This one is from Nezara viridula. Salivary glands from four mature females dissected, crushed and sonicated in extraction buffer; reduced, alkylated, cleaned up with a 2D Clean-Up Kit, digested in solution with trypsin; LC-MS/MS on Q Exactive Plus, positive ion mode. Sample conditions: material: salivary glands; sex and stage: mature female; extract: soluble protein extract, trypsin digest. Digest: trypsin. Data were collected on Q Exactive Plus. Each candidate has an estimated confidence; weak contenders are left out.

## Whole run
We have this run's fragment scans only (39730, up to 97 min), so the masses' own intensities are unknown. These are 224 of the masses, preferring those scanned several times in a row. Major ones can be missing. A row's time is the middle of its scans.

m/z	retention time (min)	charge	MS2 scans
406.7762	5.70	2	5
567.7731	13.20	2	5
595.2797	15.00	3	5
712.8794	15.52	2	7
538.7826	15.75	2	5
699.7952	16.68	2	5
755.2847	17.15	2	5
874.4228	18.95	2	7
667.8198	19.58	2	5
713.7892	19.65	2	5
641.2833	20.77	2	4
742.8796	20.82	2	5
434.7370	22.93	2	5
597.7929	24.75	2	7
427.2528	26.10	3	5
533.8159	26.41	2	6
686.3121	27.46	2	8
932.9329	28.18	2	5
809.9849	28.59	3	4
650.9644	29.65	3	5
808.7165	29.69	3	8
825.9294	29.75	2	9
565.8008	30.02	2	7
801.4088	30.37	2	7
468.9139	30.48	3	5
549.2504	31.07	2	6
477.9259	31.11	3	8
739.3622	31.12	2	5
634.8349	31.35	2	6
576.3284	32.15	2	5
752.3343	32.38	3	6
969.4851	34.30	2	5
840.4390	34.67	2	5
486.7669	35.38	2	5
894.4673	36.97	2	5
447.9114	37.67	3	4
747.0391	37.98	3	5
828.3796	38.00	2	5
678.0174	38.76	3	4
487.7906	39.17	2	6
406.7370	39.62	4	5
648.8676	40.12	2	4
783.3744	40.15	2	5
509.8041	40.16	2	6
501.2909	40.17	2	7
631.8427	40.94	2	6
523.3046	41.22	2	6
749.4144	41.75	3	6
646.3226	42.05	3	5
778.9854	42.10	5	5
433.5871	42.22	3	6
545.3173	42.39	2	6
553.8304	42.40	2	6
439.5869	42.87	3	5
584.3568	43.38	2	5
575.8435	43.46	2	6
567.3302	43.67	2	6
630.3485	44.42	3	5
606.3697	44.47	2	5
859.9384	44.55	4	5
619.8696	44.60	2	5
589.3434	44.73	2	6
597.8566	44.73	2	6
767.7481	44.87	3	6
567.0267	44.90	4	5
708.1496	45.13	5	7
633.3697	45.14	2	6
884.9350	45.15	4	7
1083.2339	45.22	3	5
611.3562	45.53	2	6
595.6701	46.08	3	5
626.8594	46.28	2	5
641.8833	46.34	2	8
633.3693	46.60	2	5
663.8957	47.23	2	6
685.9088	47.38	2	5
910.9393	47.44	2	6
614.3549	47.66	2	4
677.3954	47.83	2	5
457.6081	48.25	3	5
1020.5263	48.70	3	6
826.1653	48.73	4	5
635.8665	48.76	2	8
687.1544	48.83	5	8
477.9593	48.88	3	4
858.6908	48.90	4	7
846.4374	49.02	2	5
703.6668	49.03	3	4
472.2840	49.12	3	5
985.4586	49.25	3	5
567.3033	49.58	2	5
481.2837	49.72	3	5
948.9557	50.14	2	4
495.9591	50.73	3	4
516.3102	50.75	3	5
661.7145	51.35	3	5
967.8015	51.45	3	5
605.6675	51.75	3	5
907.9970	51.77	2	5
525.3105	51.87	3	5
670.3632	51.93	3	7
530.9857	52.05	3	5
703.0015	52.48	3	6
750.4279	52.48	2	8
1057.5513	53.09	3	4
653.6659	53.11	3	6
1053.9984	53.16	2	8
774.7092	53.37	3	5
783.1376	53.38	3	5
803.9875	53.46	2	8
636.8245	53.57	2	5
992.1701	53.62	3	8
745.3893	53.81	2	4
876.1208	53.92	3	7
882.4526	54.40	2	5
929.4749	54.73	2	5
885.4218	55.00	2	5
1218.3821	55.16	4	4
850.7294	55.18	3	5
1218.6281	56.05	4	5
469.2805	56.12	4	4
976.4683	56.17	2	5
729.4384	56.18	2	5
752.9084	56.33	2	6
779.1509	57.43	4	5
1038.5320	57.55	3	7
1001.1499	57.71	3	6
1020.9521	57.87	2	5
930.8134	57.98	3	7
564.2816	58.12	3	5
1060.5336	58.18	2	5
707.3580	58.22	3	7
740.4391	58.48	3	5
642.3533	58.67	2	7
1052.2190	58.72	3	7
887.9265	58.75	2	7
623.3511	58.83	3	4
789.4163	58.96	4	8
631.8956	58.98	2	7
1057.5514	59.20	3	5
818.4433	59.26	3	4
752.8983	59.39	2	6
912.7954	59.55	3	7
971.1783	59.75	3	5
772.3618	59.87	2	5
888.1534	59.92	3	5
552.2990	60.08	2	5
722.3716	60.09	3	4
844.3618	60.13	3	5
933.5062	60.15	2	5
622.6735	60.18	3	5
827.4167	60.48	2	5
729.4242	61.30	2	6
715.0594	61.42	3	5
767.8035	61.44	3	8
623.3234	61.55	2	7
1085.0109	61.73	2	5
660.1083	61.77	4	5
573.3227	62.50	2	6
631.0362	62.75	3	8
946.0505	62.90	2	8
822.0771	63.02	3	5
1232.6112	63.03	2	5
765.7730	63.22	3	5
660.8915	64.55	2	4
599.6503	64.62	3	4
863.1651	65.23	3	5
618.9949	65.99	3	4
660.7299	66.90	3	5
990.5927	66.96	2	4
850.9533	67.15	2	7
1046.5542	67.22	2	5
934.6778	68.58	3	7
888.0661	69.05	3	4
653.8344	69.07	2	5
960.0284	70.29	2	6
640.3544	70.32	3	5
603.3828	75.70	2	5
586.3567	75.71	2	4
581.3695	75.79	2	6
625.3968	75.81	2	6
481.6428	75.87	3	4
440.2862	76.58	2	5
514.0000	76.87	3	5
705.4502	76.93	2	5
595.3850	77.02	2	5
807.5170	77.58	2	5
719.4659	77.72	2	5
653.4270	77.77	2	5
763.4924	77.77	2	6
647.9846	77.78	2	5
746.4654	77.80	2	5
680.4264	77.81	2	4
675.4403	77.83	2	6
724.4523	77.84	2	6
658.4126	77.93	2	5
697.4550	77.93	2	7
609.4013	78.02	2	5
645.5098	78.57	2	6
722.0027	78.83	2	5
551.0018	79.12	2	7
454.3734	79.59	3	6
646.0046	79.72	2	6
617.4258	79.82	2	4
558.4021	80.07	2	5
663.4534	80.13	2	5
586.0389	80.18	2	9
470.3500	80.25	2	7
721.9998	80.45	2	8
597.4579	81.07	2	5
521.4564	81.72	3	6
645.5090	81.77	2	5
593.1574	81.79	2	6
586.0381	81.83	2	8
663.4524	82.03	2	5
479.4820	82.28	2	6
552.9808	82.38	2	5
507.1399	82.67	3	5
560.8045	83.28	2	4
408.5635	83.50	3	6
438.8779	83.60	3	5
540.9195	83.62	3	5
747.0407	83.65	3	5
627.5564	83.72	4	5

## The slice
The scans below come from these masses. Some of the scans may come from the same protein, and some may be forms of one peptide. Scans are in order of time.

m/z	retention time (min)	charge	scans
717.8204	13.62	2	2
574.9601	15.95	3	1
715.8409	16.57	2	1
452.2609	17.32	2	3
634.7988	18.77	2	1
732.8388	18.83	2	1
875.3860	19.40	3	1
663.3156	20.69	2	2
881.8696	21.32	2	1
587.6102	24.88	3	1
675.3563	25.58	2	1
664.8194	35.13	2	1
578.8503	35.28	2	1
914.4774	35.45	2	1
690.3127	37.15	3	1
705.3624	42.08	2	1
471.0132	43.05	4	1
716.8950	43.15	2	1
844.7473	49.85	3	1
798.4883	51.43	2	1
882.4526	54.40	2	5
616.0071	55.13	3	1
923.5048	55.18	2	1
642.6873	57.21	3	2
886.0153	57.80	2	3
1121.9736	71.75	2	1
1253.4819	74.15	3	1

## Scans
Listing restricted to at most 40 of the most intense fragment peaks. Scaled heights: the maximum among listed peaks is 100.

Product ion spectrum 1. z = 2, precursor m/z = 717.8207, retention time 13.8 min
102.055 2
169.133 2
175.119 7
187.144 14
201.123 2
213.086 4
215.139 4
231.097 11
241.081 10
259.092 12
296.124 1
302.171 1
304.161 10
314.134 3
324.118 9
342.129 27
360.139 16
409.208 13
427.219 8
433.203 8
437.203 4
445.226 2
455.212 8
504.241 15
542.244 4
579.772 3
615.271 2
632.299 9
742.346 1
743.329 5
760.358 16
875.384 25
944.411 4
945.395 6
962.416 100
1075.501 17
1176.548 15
Sequences that fit:
1. EETISDQQAEER [near certain, 99%]
From: PHD-type domain-containing protein (NEZAVI_LOCUS13360, A0A9P0MVH7)
Matched peaks: 175.119 = y1+, 304.161 = y2+, 433.203 = y3+, 504.241 = y4+, 632.299 = y5+, 760.358 = y6+, 875.384 = y7+, 962.416 = y8+, 1075.501 = y9+, 1176.548 = y10+, 259.092 = b2+, 360.139 = b3+, 615.271 = y5-NH3+, 742.346 = y6-H2O+, 743.329 = y6-NH3+, 944.411 = y8-H2O+, 945.395 = y8-NH3+, 579.772 = y10-H2O++, 241.081 = b2-H2O+, 342.129 = b3-H2O+, 455.212 = b4-H2O+, 542.244 = b5-H2O+, 102.055 = a1+, 231.097 = a2+, 187.144 = TI-CO internal, 201.123 = IS internal, 215.139 = TI internal, 302.171 = TIS internal

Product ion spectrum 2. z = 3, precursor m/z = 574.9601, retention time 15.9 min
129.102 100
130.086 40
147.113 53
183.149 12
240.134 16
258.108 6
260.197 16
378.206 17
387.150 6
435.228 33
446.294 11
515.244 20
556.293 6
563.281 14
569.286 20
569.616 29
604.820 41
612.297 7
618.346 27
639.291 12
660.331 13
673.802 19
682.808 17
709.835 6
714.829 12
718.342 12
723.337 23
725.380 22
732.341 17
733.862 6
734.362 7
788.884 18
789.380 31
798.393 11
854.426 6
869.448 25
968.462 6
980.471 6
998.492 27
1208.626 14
Sequences that fit:
1. KQEEPIEGGHGDSVIK [near certain, 99%]
From: PHD-type domain-containing protein (NEZAVI_LOCUS13360, A0A9P0MVH7)
Matched peaks: 147.113 = y1+, 260.197 = y2+, 446.294 = y4+, 618.346 = y6+, 378.206 = y7++, 869.448 = y9+, 435.228 = y9++, 998.492 = y10+, 556.293 = y11++, 1208.626 = y12+, 604.820 = y12++, 733.862 = y14++, 515.244 = b4+, 612.297 = b5+, 725.380 = b6+, 854.426 = b7+, 968.462 = b9+, 639.291 = b12++, 682.808 = b13++, 732.341 = b14++, 788.884 = b15++, 129.102 = y1-H2O+, 130.086 = y1-NH3+, 980.471 = y10-H2O+, 660.331 = y13-H2O++, 789.380 = y15-NH3++, 240.134 = b2-NH3+, 673.802 = b13-H2O++, 723.337 = b14-H2O++, 569.286 = precursor-NH3+++, 258.108 = QE internal, 387.150 = QEE internal, 569.616 = precursor-NH3+++ isotope, 734.362 = y14++ isotope

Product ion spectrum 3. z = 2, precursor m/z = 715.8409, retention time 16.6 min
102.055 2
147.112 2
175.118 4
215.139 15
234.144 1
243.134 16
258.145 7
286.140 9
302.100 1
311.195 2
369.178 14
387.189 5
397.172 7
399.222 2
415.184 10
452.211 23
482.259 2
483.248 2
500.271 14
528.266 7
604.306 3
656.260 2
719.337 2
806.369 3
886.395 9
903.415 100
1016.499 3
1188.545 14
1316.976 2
Sequences that fit:
1. LEN[+0.9840]GIPSDNNQTK [very likely, 95%]
From: PHD-type domain-containing protein (NEZAVI_LOCUS13360, A0A9P0MVH7)
Matched peaks: 147.112 = y1+, 604.306 = y5+, 719.337 = y6+, 806.369 = y7+, 903.415 = y8+, 452.211 = y8++, 1016.499 = y9+, 1188.545 = y11+, 243.134 = b2+, 415.184 = b4+, 528.266 = b5+, 886.395 = y8-NH3+, 397.172 = b4-H2O+, 215.139 = a2+, 387.189 = a4+, 500.271 = a5+, 286.140 = N[+0.9840]GI internal, 302.100 = EN[+0.9840]G internal, 656.260 = PSDNNQ internal, 102.055 = Imm-E

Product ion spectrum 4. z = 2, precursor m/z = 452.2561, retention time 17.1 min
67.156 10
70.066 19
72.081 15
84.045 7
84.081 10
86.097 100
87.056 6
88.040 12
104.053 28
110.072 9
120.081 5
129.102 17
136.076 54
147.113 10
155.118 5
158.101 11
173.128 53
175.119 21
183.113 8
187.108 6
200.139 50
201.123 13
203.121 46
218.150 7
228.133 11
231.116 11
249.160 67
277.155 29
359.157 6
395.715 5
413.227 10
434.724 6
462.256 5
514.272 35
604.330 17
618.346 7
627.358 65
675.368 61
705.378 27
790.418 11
Sequences that fit:
1. LYLTTHR [near certain, 98%]
From: Vacuolar protein-sorting-associated protein 36 (NEZAVI_LOCUS8344, A0A9P0HBI9)
Matched peaks: 175.119 = y1+, 413.227 = y3+, 514.272 = y4+, 627.358 = y5+, 790.418 = y6+, 395.715 = y6++, 277.155 = b2+, 249.160 = a2+, 86.097 = Imm-L/I, 110.072 = Imm-H, 136.076 = Imm-Y

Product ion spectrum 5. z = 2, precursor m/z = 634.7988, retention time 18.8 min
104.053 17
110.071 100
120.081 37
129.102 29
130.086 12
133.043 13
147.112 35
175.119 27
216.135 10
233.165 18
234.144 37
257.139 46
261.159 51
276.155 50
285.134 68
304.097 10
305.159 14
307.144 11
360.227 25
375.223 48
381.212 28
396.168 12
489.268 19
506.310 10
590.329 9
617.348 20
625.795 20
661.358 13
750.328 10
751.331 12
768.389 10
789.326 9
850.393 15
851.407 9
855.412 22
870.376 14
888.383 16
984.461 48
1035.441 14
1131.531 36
Sequences that fit:
1. HFESGSGSVFSK [near certain, 99%]
From: F-actin-capping protein subunit alpha (NEZAVI_LOCUS1744, A0A9P0H246)
Matched peaks: 147.112 = y1+, 234.144 = y2+, 381.212 = y3+, 768.389 = y8+, 855.412 = y9+, 984.461 = y10+, 1131.531 = y11+, 285.134 = b2+, 888.383 = b9+, 1035.441 = b10+, 129.102 = y1-H2O+, 130.086 = y1-NH3+, 216.135 = y2-H2O+, 396.168 = b3-H2O+, 870.376 = b9-H2O+, 257.139 = a2+, 625.795 = precursor-H2O++, 110.071 = Imm-H, 120.081 = Imm-F

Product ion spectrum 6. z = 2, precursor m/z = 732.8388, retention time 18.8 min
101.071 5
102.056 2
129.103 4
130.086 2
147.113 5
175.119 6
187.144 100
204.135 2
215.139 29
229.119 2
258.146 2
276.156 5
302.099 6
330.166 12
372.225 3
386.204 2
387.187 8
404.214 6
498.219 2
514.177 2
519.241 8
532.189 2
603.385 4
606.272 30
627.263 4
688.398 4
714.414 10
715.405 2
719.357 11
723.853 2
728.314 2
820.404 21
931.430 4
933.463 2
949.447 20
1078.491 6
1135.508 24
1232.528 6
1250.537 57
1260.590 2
Sequences that fit:
1. TLDGEETISDQEK [near certain, 99%]
From: F-actin-capping protein subunit alpha (NEZAVI_LOCUS1744, A0A9P0H246)
Matched peaks: 147.113 = y1+, 276.156 = y2+, 404.214 = y3+, 519.241 = y4+, 606.272 = y5+, 719.357 = y6+, 820.404 = y7+, 949.447 = y8+, 1078.491 = y9+, 1135.508 = y10+, 1250.537 = y11+, 215.139 = b2+, 330.166 = b3+, 387.187 = b4+, 129.103 = y1-H2O+, 130.086 = y1-NH3+, 258.146 = y2-H2O+, 386.204 = y3-H2O+, 931.430 = y8-H2O+, 1232.528 = y11-H2O+, 498.219 = b5-H2O+, 627.263 = b6-H2O+, 728.314 = b7-H2O+, 187.144 = a2+, 229.119 = LD internal, 302.099 = DGE internal, 101.071 = Imm-Q, 102.056 = Imm-E

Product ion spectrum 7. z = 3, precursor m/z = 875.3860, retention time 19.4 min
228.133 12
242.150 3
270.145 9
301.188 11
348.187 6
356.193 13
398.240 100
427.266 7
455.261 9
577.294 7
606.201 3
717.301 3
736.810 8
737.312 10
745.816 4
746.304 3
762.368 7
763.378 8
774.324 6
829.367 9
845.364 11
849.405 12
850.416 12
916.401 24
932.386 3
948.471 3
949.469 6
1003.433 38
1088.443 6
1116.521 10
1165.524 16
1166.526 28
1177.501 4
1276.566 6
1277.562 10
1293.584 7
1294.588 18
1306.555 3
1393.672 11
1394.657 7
Sequences that fit:
1. VSSEGGEQASSSAETTLSSNDSDPPGK [very likely, 90%]
From: PHD-type domain-containing protein (NEZAVI_LOCUS13360, A0A9P0MVH7)
Matched peaks: 301.188 = y3+, 398.240 = y4+, 829.367 = y8+, 916.401 = y9+, 1003.433 = y10+, 1116.521 = y11+, 774.324 = b8+, 845.364 = b9+, 932.386 = b10+, 1177.501 = b13+, 1306.555 = b14+, 1088.443 = b12-H2O+

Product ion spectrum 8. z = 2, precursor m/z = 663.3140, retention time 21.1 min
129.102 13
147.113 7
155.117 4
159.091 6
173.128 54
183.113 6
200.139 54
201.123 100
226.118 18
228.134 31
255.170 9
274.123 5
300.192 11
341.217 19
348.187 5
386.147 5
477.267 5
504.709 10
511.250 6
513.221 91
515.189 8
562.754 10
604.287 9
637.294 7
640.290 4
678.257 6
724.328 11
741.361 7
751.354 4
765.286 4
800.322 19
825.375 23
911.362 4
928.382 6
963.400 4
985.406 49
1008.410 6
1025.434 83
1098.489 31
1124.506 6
Sequences that fit:
1. NLLC[+57.0215]TSC[+57.0215]GSSVK [near certain, 99%]
From: PHD-type domain-containing protein (NEZAVI_LOCUS13360, A0A9P0MVH7)
Matched peaks: 147.113 = y1+, 477.267 = y5+, 637.294 = y6+, 724.328 = y7+, 825.375 = y8+, 985.406 = y9+, 1098.489 = y10+, 228.134 = b2+, 341.217 = b3+, 129.102 = y1-H2O+, 200.139 = a2+

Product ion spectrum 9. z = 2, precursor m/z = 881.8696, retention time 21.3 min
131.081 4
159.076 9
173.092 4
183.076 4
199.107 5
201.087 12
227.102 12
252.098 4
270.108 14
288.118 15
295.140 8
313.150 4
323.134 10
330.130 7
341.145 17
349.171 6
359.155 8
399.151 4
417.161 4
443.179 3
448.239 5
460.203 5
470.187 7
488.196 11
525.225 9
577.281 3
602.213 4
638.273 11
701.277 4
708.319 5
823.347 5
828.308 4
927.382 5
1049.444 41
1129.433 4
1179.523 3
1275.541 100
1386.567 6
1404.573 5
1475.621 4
Sequences that fit:
1. EASAEPEPEDMEVSDK [near certain, 99%]
From: PHD-type domain-containing protein (NEZAVI_LOCUS13360, A0A9P0MVH7)
Matched peaks: 349.171 = y3+, 448.239 = y4+, 577.281 = y5+, 708.319 = y6+, 823.347 = y7+, 1049.444 = y9+, 525.225 = y9++, 1275.541 = y11+, 638.273 = y11++, 1404.573 = y12+, 1475.621 = y13+, 201.087 = b2+, 288.118 = b3+, 359.155 = b4+, 488.196 = b5+, 1386.567 = y12-H2O+, 183.076 = b2-H2O+, 270.108 = b3-H2O+, 341.145 = b4-H2O+, 470.187 = b5-H2O+, 173.092 = a2+, 460.203 = a5+, 131.081 = AS-CO internal, 159.076 = AS internal, 199.107 = EP-CO internal, 227.102 = EP internal, 602.213 = PEDME internal, 701.277 = PEDMEV internal

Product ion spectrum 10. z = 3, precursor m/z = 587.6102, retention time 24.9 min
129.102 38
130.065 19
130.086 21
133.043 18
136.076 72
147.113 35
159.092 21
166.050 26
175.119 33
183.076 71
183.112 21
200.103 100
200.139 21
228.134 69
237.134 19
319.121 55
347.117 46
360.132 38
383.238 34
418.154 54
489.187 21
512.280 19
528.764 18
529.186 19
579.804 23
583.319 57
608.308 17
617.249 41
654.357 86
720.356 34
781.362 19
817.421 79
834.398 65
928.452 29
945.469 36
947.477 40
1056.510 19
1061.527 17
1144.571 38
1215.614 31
Sequences that fit:
1. AQC[+57.0215]WAAQQYAAEHVK [near certain, 99%]
From: PHD-type domain-containing protein (NEZAVI_LOCUS13360, A0A9P0MVH7)
Matched peaks: 147.113 = y1+, 383.238 = y3+, 512.280 = y4+, 583.319 = y5+, 654.357 = y6+, 817.421 = y7+, 945.469 = y8+, 1144.571 = y10+, 1215.614 = y11+, 608.308 = y11++, 781.362 = y13++, 200.103 = b2+, 360.132 = b3+, 617.249 = b5+, 129.102 = y1-H2O+, 130.086 = y1-NH3+, 928.452 = y8-NH3+, 1056.510 = y9-NH3+, 183.076 = b2-NH3+, 529.186 = b4-NH3+, 237.134 = HV internal, 319.121 = C[+57.0215]W-CO internal, 347.117 = C[+57.0215]W internal, 418.154 = C[+57.0215]WA internal, 489.187 = C[+57.0215]WAA internal, 133.043 = Imm-C(cam), 136.076 = Imm-Y, 159.092 = Imm-W

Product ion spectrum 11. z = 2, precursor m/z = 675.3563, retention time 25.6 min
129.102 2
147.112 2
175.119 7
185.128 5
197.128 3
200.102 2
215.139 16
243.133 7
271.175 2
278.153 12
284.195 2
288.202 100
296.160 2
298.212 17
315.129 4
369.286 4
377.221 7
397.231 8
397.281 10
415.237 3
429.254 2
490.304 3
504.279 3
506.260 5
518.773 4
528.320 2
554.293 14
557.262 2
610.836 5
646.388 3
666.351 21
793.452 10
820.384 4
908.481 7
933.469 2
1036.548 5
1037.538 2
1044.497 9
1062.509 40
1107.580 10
Sequences that fit: none found

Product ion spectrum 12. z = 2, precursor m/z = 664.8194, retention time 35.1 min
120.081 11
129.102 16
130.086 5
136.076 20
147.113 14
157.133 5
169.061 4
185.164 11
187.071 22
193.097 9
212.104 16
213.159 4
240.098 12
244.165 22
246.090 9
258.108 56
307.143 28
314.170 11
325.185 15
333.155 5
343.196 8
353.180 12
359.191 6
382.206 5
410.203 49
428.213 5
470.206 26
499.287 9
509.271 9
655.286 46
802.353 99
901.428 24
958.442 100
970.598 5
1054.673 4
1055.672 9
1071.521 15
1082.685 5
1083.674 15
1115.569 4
Sequences that fit:
1. EGALGVFGQYC[+57.0215]K [near certain, 99%]
From: F-actin-capping protein subunit alpha (NEZAVI_LOCUS1744, A0A9P0H246)
Matched peaks: 147.113 = y1+, 307.143 = y2+, 470.206 = y3+, 655.286 = y5+, 802.353 = y6+, 901.428 = y7+, 958.442 = y8+, 1071.521 = y9+, 187.071 = b2+, 258.108 = b3+, 428.213 = b5+, 129.102 = y1-H2O+, 130.086 = y1-NH3+, 169.061 = b2-H2O+, 240.098 = b3-H2O+, 353.180 = b4-H2O+, 410.203 = b5-H2O+, 509.271 = b6-H2O+, 333.155 = FGQ internal, 120.081 = Imm-F, 136.076 = Imm-Y

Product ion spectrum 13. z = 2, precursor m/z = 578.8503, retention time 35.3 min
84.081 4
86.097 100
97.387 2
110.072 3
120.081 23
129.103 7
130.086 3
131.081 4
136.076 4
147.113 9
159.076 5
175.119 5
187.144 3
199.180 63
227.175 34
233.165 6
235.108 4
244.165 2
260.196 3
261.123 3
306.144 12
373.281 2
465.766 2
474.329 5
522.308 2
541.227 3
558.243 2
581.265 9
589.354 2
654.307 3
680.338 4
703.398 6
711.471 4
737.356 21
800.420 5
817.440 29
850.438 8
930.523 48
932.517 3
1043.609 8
Sequences that fit:
1. ILLNNDTLLK [near certain, 99%]
From: F-actin-capping protein subunit alpha (NEZAVI_LOCUS1744, A0A9P0H246)
Matched peaks: 147.113 = y1+, 260.196 = y2+, 373.281 = y3+, 474.329 = y4+, 589.354 = y5+, 703.398 = y6+, 817.440 = y7+, 930.523 = y8+, 465.766 = y8++, 1043.609 = y9+, 522.308 = y9++, 227.175 = b2+, 129.103 = y1-H2O+, 130.086 = y1-NH3+, 800.420 = y7-NH3+, 199.180 = a2+, 84.081 = Imm-K-NH3, 86.097 = Imm-L/I

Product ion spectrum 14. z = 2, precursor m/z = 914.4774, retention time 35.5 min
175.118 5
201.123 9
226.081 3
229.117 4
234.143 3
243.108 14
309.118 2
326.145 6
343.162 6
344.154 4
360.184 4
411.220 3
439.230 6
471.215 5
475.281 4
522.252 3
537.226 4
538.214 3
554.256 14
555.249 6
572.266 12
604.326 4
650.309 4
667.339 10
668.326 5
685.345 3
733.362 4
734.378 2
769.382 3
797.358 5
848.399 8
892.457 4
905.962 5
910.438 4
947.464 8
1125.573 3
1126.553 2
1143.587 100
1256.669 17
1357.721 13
Sequences that fit:
1. DINQTLPVVDEEQLSK [very likely, 90%]
From: F-actin-capping protein subunit alpha (NEZAVI_LOCUS1744, A0A9P0H246)
Matched peaks: 234.143 = y2+, 475.281 = y4+, 604.326 = y5+, 733.362 = y6+, 848.399 = y7+, 947.464 = y8+, 1143.587 = y10+, 1256.669 = y11+, 1357.721 = y12+, 229.117 = b2+, 343.162 = b3+, 471.215 = b4+, 572.266 = b5+, 685.345 = b6+, 1125.573 = y10-H2O+, 1126.553 = y10-NH3+, 734.378 = y13-H2O++, 554.256 = b5-H2O+, 555.249 = b5-NH3+, 667.339 = b6-H2O+, 668.326 = b6-NH3+, 201.123 = a2+, 905.962 = precursor-NH3++, 243.108 = NQ internal, 326.145 = NQT-H2O internal, 344.154 = NQT internal, 411.220 = PVVD internal

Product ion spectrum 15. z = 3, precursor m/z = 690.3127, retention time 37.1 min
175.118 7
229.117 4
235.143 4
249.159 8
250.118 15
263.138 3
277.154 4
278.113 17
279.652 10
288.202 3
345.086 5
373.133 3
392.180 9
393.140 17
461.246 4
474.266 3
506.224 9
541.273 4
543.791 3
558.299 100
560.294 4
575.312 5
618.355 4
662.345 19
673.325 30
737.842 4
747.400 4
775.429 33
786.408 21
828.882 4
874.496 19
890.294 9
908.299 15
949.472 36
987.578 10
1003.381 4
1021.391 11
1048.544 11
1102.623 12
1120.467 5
Sequences that fit: no reliable match

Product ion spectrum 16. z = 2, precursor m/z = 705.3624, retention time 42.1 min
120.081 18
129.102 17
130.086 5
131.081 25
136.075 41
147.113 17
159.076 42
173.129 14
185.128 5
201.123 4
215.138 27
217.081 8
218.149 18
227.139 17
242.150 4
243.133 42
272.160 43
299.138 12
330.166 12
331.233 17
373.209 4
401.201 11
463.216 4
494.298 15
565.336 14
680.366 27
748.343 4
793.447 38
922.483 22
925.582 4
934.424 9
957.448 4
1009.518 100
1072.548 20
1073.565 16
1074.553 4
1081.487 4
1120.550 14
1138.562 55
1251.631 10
Sequences that fit:
1. SALESELDAYIAK [near certain, 99%]
From: F-actin-capping protein subunit alpha (NEZAVI_LOCUS1744, A0A9P0H246)
Matched peaks: 147.113 = y1+, 218.149 = y2+, 331.233 = y3+, 494.298 = y4+, 565.336 = y5+, 680.366 = y6+, 793.447 = y7+, 922.483 = y8+, 1009.518 = y9+, 1138.562 = y10+, 1251.631 = y11+, 159.076 = b2+, 272.160 = b3+, 401.201 = b4+, 129.102 = y1-H2O+, 130.086 = y1-NH3+, 201.123 = y2-NH3+, 1120.550 = y10-H2O+, 131.081 = a2+, 373.209 = a4+, 185.128 = AL internal, 215.138 = LE-CO internal, 217.081 = ES internal, 243.133 = LE internal, 330.166 = LES internal, 463.216 = LDAY internal, 136.075 = Imm-Y

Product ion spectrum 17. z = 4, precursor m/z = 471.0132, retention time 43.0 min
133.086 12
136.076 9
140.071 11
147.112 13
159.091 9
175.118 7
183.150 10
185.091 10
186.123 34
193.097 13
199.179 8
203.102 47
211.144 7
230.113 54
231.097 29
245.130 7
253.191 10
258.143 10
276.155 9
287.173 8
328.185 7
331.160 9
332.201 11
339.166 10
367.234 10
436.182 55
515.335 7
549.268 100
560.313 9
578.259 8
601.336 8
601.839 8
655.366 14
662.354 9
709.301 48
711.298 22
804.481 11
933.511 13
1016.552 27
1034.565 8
Sequences that fit:
1. GKPIVHPFLETLLC[+57.0215]EK [very likely, 90%]
From: PHD-type domain-containing protein (NEZAVI_LOCUS13360, A0A9P0MVH7)
Matched peaks: 147.112 = y1+, 276.155 = y2+, 436.182 = y3+, 549.268 = y4+, 662.354 = y5+, 186.123 = b2+, 258.143 = y2-H2O+, 133.086 = b3-H2O++, 601.336 = b11-H2O++, 601.839 = b11-H2O++ isotope

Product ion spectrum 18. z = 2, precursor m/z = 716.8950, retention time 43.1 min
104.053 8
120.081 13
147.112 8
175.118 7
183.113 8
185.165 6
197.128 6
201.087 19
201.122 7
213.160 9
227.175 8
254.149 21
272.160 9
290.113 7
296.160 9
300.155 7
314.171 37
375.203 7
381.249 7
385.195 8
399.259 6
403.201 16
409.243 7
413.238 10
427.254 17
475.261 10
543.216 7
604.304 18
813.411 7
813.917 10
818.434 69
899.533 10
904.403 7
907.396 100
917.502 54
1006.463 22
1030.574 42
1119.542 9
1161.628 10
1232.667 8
Sequences that fit:
1. LSAMLVTLESNVR [near certain, 99%]
From: PHD-type domain-containing protein (NEZAVI_LOCUS13360, A0A9P0MVH7)
Matched peaks: 175.118 = y1+, 475.261 = y4+, 604.304 = y5+, 818.434 = y7+, 917.502 = y8+, 1030.574 = y9+, 1161.628 = y10+, 1232.667 = y11+, 201.122 = b2+, 272.160 = b3+, 403.201 = b4+, 183.113 = b2-H2O+, 254.149 = b3-H2O+, 385.195 = b4-H2O+, 375.203 = a4+, 185.165 = LV-CO internal, 213.160 = LV internal, 104.053 = Imm-M

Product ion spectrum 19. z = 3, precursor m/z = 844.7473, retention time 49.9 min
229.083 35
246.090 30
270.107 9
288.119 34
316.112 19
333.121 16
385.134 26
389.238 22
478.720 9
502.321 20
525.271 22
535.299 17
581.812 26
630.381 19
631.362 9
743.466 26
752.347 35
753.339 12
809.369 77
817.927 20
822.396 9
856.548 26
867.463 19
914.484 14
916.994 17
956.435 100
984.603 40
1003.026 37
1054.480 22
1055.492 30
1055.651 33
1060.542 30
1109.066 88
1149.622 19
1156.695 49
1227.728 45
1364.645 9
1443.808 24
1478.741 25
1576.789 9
Sequences that fit:
1. [+42.0106]-ADSPDGDVVRPNVLVFGGC[+57.0215]GFVGR [near certain, 99%]
From: NAD-dependent epimerase/dehydratase domain-containing protein (NEZAVI_LOCUS9128, A0A9P0HDH9)
Matched peaks: 535.299 = y5+, 752.347 = y7+, 809.369 = y8+, 956.435 = y9+, 478.720 = y9++, 1055.492 = y10+, 1478.741 = y14+, 817.927 = y15++, 867.463 = y16++, 916.994 = y17++, 1003.026 = y19++, 1060.542 = y20++, 1109.066 = y21++, 229.083 = b2+, 316.112 = b3+, 1054.480 = b10+, 1364.645 = b13+, 1576.789 = b15+, 288.119 = a3+, 270.107 = PDG internal, 385.134 = PDGD internal

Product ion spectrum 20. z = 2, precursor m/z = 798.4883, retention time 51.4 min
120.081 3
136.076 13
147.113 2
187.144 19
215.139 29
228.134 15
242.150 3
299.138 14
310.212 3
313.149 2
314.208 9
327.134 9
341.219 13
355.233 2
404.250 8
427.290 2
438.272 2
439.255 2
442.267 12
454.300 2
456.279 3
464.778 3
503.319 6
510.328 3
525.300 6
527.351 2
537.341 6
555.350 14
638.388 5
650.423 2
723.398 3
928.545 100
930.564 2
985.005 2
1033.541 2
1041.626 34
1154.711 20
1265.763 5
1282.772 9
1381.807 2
Sequences that fit:
1. TLVQLLPSQIVLGSK [near certain, 99%]
From: CCAAT-binding factor domain-containing protein (NEZAVI_LOCUS10872, A0A9P0MTF4)
Matched peaks: 147.113 = y1+, 404.250 = y4+, 503.319 = y5+, 928.545 = y9+, 464.778 = y9++, 1041.626 = y10+, 1154.711 = y11+, 1282.772 = y12+, 215.139 = b2+, 314.208 = b3+, 442.267 = b4+, 555.350 = b5+, 537.341 = b5-H2O+, 650.423 = b6-H2O+, 187.144 = a2+, 527.351 = a5+, 228.134 = VQ internal, 242.150 = QL internal, 313.149 = PSQ internal, 341.219 = LVQ internal, 355.233 = QLL internal, 454.300 = LVQL internal, 525.300 = PSQIV internal, 638.388 = PSQIVL internal

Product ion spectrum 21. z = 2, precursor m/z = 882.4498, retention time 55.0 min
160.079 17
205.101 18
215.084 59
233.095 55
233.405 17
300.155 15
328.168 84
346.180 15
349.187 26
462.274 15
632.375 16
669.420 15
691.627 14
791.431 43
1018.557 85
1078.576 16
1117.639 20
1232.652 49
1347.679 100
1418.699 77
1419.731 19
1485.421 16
Sequences that fit:
1. MTLADDVNLSELIMAK [near certain, 99%]
From: AAA+ ATPase domain-containing protein (NEZAVI_LOCUS7796, A0A9P0H9W6)
Matched peaks: 349.187 = y3+, 462.274 = y4+, 791.431 = y7+, 1018.557 = y9+, 1232.652 = y11+, 1347.679 = y12+, 233.095 = b2+, 346.180 = b3+, 215.084 = b2-H2O+, 328.168 = b3-H2O+, 205.101 = a2+, 300.155 = LAD internal

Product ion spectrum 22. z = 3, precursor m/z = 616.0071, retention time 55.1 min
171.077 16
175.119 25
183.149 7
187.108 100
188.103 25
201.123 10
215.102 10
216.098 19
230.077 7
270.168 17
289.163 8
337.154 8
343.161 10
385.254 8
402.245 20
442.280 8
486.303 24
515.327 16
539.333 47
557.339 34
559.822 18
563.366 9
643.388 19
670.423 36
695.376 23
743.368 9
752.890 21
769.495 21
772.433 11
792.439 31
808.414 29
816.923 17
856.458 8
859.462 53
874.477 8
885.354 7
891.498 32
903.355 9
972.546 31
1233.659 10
Sequences that fit:
1. NTPLSTFIISEQLLNR [near certain, 99%]
From: NAD-dependent epimerase/dehydratase domain-containing protein (NEZAVI_LOCUS9128, A0A9P0HDH9)
Matched peaks: 175.119 = y1+, 289.163 = y2+, 402.245 = y3+, 515.327 = y4+, 643.388 = y5+, 772.433 = y6+, 859.462 = y7+, 972.546 = y8+, 216.098 = b2+, 743.368 = b7-H2O+, 856.458 = b8-H2O+, 188.103 = a2+

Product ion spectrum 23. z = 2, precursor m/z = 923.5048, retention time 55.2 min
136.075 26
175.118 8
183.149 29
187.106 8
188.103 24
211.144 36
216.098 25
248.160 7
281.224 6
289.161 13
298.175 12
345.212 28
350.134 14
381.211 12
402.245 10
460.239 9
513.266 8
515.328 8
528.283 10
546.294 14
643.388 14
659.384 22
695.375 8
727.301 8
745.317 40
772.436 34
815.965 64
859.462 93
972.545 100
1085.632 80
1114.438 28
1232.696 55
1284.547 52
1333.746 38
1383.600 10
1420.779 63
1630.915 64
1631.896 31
The same neutral mass as scan 22, in a different charge state and at about the same time. Recurring here: that scan's y1+, y2+, y3+, y4+, y5+, y6+, y7+ and y8+.
Sequences that fit:
1. NTPLSTFIISEQLLNR [near certain, 99%]
From: NAD-dependent epimerase/dehydratase domain-containing protein (NEZAVI_LOCUS9128, A0A9P0HDH9)
Matched peaks: 175.118 = y1+, 289.161 = y2+, 402.245 = y3+, 515.328 = y4+, 643.388 = y5+, 772.436 = y6+, 859.462 = y7+, 972.545 = y8+, 1085.632 = y9+, 1232.696 = y10+, 1333.746 = y11+, 1420.779 = y12+, 1630.915 = y14+, 815.965 = y14++, 216.098 = b2+, 513.266 = b5+, 188.103 = a2+, 183.149 = PL-CO internal, 211.144 = PL internal, 298.175 = PLS internal, 546.294 = PLSTF internal
Probably co-isolated: TDFYPGDNFVDIVGLDC[+57.0215]YTDDPTK/3 at m/z 923.07, with 248.160 = y2+, 345.212 = y3+, 460.239 = y4+, 1114.438 = y9+, 1284.547 = y11+, 1383.600 = y12+

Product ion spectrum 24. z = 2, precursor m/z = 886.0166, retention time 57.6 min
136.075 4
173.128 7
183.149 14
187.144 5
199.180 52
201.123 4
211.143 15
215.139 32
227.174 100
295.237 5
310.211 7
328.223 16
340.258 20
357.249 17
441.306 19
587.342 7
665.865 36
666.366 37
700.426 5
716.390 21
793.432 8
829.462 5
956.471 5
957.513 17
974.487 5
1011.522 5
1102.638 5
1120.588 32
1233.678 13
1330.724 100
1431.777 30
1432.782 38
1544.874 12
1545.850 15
Sequences that fit:
1. LLITPLYQELTEPLK [near certain, 99%]
From: NAD-dependent epimerase/dehydratase domain-containing protein (NEZAVI_LOCUS9128, A0A9P0HDH9)
Matched peaks: 357.249 = y3+, 587.342 = y5+, 700.426 = y6+, 829.462 = y7+, 957.513 = y8+, 1120.588 = y9+, 1233.678 = y10+, 1330.724 = y11+, 665.865 = y11++, 1431.777 = y12+, 716.390 = y12++, 1544.874 = y13+, 227.174 = b2+, 340.258 = b3+, 441.306 = b4+, 199.180 = a2+, 183.149 = PL-CO internal, 187.144 = IT-CO internal, 211.143 = PL internal, 215.139 = IT internal, 310.211 = LIT-H2O internal, 328.223 = LIT internal, 136.075 = Imm-Y, 666.366 = y11++ isotope, 1432.782 = y12+ isotope

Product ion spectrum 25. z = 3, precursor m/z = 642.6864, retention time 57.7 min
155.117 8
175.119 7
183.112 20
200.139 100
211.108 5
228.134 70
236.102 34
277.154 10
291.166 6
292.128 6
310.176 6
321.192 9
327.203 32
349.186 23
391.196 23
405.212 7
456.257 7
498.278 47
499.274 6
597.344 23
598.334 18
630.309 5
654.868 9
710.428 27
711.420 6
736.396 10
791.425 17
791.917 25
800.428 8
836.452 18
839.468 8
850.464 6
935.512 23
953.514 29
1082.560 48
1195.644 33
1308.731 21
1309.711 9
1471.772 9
Sequences that fit:
1. NLVQYLIENELVSHVR [near certain, 99%]
From: NAD-dependent epimerase/dehydratase domain-containing protein (NEZAVI_LOCUS9128, A0A9P0HDH9)
Matched peaks: 175.119 = y1+, 498.278 = y4+, 597.344 = y5+, 710.428 = y6+, 839.468 = y7+, 953.514 = y8+, 1082.560 = y9+, 1195.644 = y10+, 1308.731 = y11+, 654.868 = y11++, 1471.772 = y12+, 736.396 = y12++, 800.428 = y13++, 228.134 = b2+, 327.203 = b3+, 935.512 = y8-H2O+, 791.425 = y13-H2O++, 791.917 = y13-NH3++, 211.108 = b2-NH3+, 310.176 = b3-NH3+, 200.139 = a2+, 277.154 = YL internal, 292.128 = QY internal, 391.196 = VQY internal, 405.212 = QYL internal

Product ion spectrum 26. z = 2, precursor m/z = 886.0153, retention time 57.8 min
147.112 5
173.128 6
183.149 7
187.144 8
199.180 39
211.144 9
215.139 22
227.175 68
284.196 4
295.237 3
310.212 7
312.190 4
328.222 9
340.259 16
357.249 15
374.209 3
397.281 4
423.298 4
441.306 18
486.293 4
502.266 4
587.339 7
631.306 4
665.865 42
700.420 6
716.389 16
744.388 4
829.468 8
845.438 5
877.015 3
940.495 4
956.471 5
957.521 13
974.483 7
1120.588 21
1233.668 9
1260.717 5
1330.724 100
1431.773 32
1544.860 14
Same precursor as scan 24 and at about the same time. The peaks in common include scan 24's y8+, y9+, y10+, y11+, y11++, y12+, y12++ and y13+.
Sequences that fit:
1. LLITPLYQELTEPLK [near certain, 99%]
From: NAD-dependent epimerase/dehydratase domain-containing protein (NEZAVI_LOCUS9128, A0A9P0HDH9)
Matched peaks: 147.112 = y1+, 357.249 = y3+, 486.293 = y4+, 587.339 = y5+, 700.420 = y6+, 829.468 = y7+, 957.521 = y8+, 1120.588 = y9+, 1233.668 = y10+, 1330.724 = y11+, 665.865 = y11++, 1431.773 = y12+, 716.389 = y12++, 1544.860 = y13+, 227.175 = b2+, 340.259 = b3+, 441.306 = b4+, 940.495 = y8-NH3+, 423.298 = b4-H2O+, 199.180 = a2+, 877.015 = precursor-H2O++, 183.149 = PL-CO internal, 187.144 = IT-CO internal, 211.144 = PL internal, 215.139 = IT internal, 310.212 = LIT-H2O internal, 312.190 = ITP internal, 328.222 = LIT internal, 374.209 = PLY internal, 502.266 = PLYQ internal, 631.306 = PLYQE internal, 744.388 = PLYQEL internal

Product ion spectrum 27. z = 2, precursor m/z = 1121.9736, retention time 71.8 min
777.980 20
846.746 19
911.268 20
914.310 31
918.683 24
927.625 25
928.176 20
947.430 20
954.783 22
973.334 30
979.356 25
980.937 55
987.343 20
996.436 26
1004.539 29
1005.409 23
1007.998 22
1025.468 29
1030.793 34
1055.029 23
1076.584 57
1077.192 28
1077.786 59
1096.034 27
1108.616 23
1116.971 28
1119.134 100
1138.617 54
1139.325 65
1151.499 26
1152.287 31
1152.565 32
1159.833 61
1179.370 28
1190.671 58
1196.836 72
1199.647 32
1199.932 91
Sequences that fit: not identified

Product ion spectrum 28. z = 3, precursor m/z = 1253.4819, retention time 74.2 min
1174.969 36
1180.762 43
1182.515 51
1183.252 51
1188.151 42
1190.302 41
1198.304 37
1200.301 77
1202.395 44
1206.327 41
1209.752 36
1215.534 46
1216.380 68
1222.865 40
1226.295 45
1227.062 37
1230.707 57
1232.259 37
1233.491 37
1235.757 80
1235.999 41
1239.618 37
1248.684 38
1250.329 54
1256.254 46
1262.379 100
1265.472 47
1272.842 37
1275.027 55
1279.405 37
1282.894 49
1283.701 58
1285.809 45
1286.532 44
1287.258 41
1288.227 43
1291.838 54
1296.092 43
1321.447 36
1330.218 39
Sequences that fit: no reliable match

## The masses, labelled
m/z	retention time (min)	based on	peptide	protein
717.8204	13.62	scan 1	EETISDQQAEER	PHD-type domain-containing protein (A0A9P0MVH7)
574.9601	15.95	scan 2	KQEEPIEGGHGDSVIK	PHD-type domain-containing protein (A0A9P0MVH7)
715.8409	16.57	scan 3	LEN[+0.9840]GIPSDNNQTK	PHD-type domain-containing protein (A0A9P0MVH7)
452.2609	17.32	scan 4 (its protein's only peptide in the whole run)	LYLTTHR	Vacuolar protein-sorting-associated protein 36 (A0A9P0HBI9) (rests on one peptide)
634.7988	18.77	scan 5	HFESGSGSVFSK	F-actin-capping protein subunit alpha (A0A9P0H246)
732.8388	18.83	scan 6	TLDGEETISDQEK	F-actin-capping protein subunit alpha (A0A9P0H246)
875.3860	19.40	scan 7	VSSEGGEQASSSAETTLSSNDSDPPGK	PHD-type domain-containing protein (A0A9P0MVH7)
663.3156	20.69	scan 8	NLLC[+57.0215]TSC[+57.0215]GSSVK	PHD-type domain-containing protein (A0A9P0MVH7)
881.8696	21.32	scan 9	EASAEPEPEDMEVSDK	PHD-type domain-containing protein (A0A9P0MVH7)
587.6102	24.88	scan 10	AQC[+57.0215]WAAQQYAAEHVK	PHD-type domain-containing protein (A0A9P0MVH7)
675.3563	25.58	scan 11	not assigned	-
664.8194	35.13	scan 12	EGALGVFGQYC[+57.0215]K	F-actin-capping protein subunit alpha (A0A9P0H246)
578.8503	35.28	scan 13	ILLNNDTLLK	F-actin-capping protein subunit alpha (A0A9P0H246)
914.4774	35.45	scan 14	DINQTLPVVDEEQLSK	F-actin-capping protein subunit alpha (A0A9P0H246)
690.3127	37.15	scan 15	not assigned	-
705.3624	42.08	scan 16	SALESELDAYIAK	F-actin-capping protein subunit alpha (A0A9P0H246)
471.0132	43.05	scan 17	GKPIVHPFLETLLC[+57.0215]EK	PHD-type domain-containing protein (A0A9P0MVH7)
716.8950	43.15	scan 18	LSAMLVTLESNVR	PHD-type domain-containing protein (A0A9P0MVH7)
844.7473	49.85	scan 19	[+42.0106]-ADSPDGDVVRPNVLVFGGC[+57.0215]GFVGR	NAD-dependent epimerase/dehydratase domain-containing protein (A0A9P0HDH9)
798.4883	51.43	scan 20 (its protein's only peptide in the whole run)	TLVQLLPSQIVLGSK	CCAAT-binding factor domain-containing protein (A0A9P0MTF4) (rests on one peptide)
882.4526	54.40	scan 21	MTLADDVNLSELIMAK	AAA+ ATPase domain-containing protein (A0A9P0H9W6)
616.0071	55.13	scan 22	NTPLSTFIISEQLLNR	NAD-dependent epimerase/dehydratase domain-containing protein (A0A9P0HDH9)
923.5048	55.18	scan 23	NTPLSTFIISEQLLNR	NAD-dependent epimerase/dehydratase domain-containing protein (A0A9P0HDH9)
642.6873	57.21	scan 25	NLVQYLIENELVSHVR	NAD-dependent epimerase/dehydratase domain-containing protein (A0A9P0HDH9)
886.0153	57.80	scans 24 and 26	LLITPLYQELTEPLK	NAD-dependent epimerase/dehydratase domain-containing protein (A0A9P0HDH9)
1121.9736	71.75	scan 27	not assigned	-
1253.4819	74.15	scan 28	not assigned	-

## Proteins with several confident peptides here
- Scans 1, 2, 3, 7, 8, 9, 10, 17 and 18: 9 peptides of PHD-type domain-containing protein (NEZAVI_LOCUS13360, A0A9P0MVH7). These scans cover residues 32-43, 49-64, 141-155, 304-316, 358-386, 426-437, 445-460 and 464-490 of its 492 residues.
- Scans 5, 6, 12, 13, 14 and 16: 6 peptides of F-actin-capping protein subunit alpha (NEZAVI_LOCUS1744, A0A9P0H246). These scans cover residues 2-14, 39-60, 123-147 and 212-227 of its 287 residues.
- Scans 19, 22, 23, 24, 25 and 26: 4 peptides of NAD-dependent epimerase/dehydratase domain-containing protein (NEZAVI_LOCUS9128, A0A9P0HDH9). These scans cover residues 2-41, 197-211 and 311-326 of its 371 residues.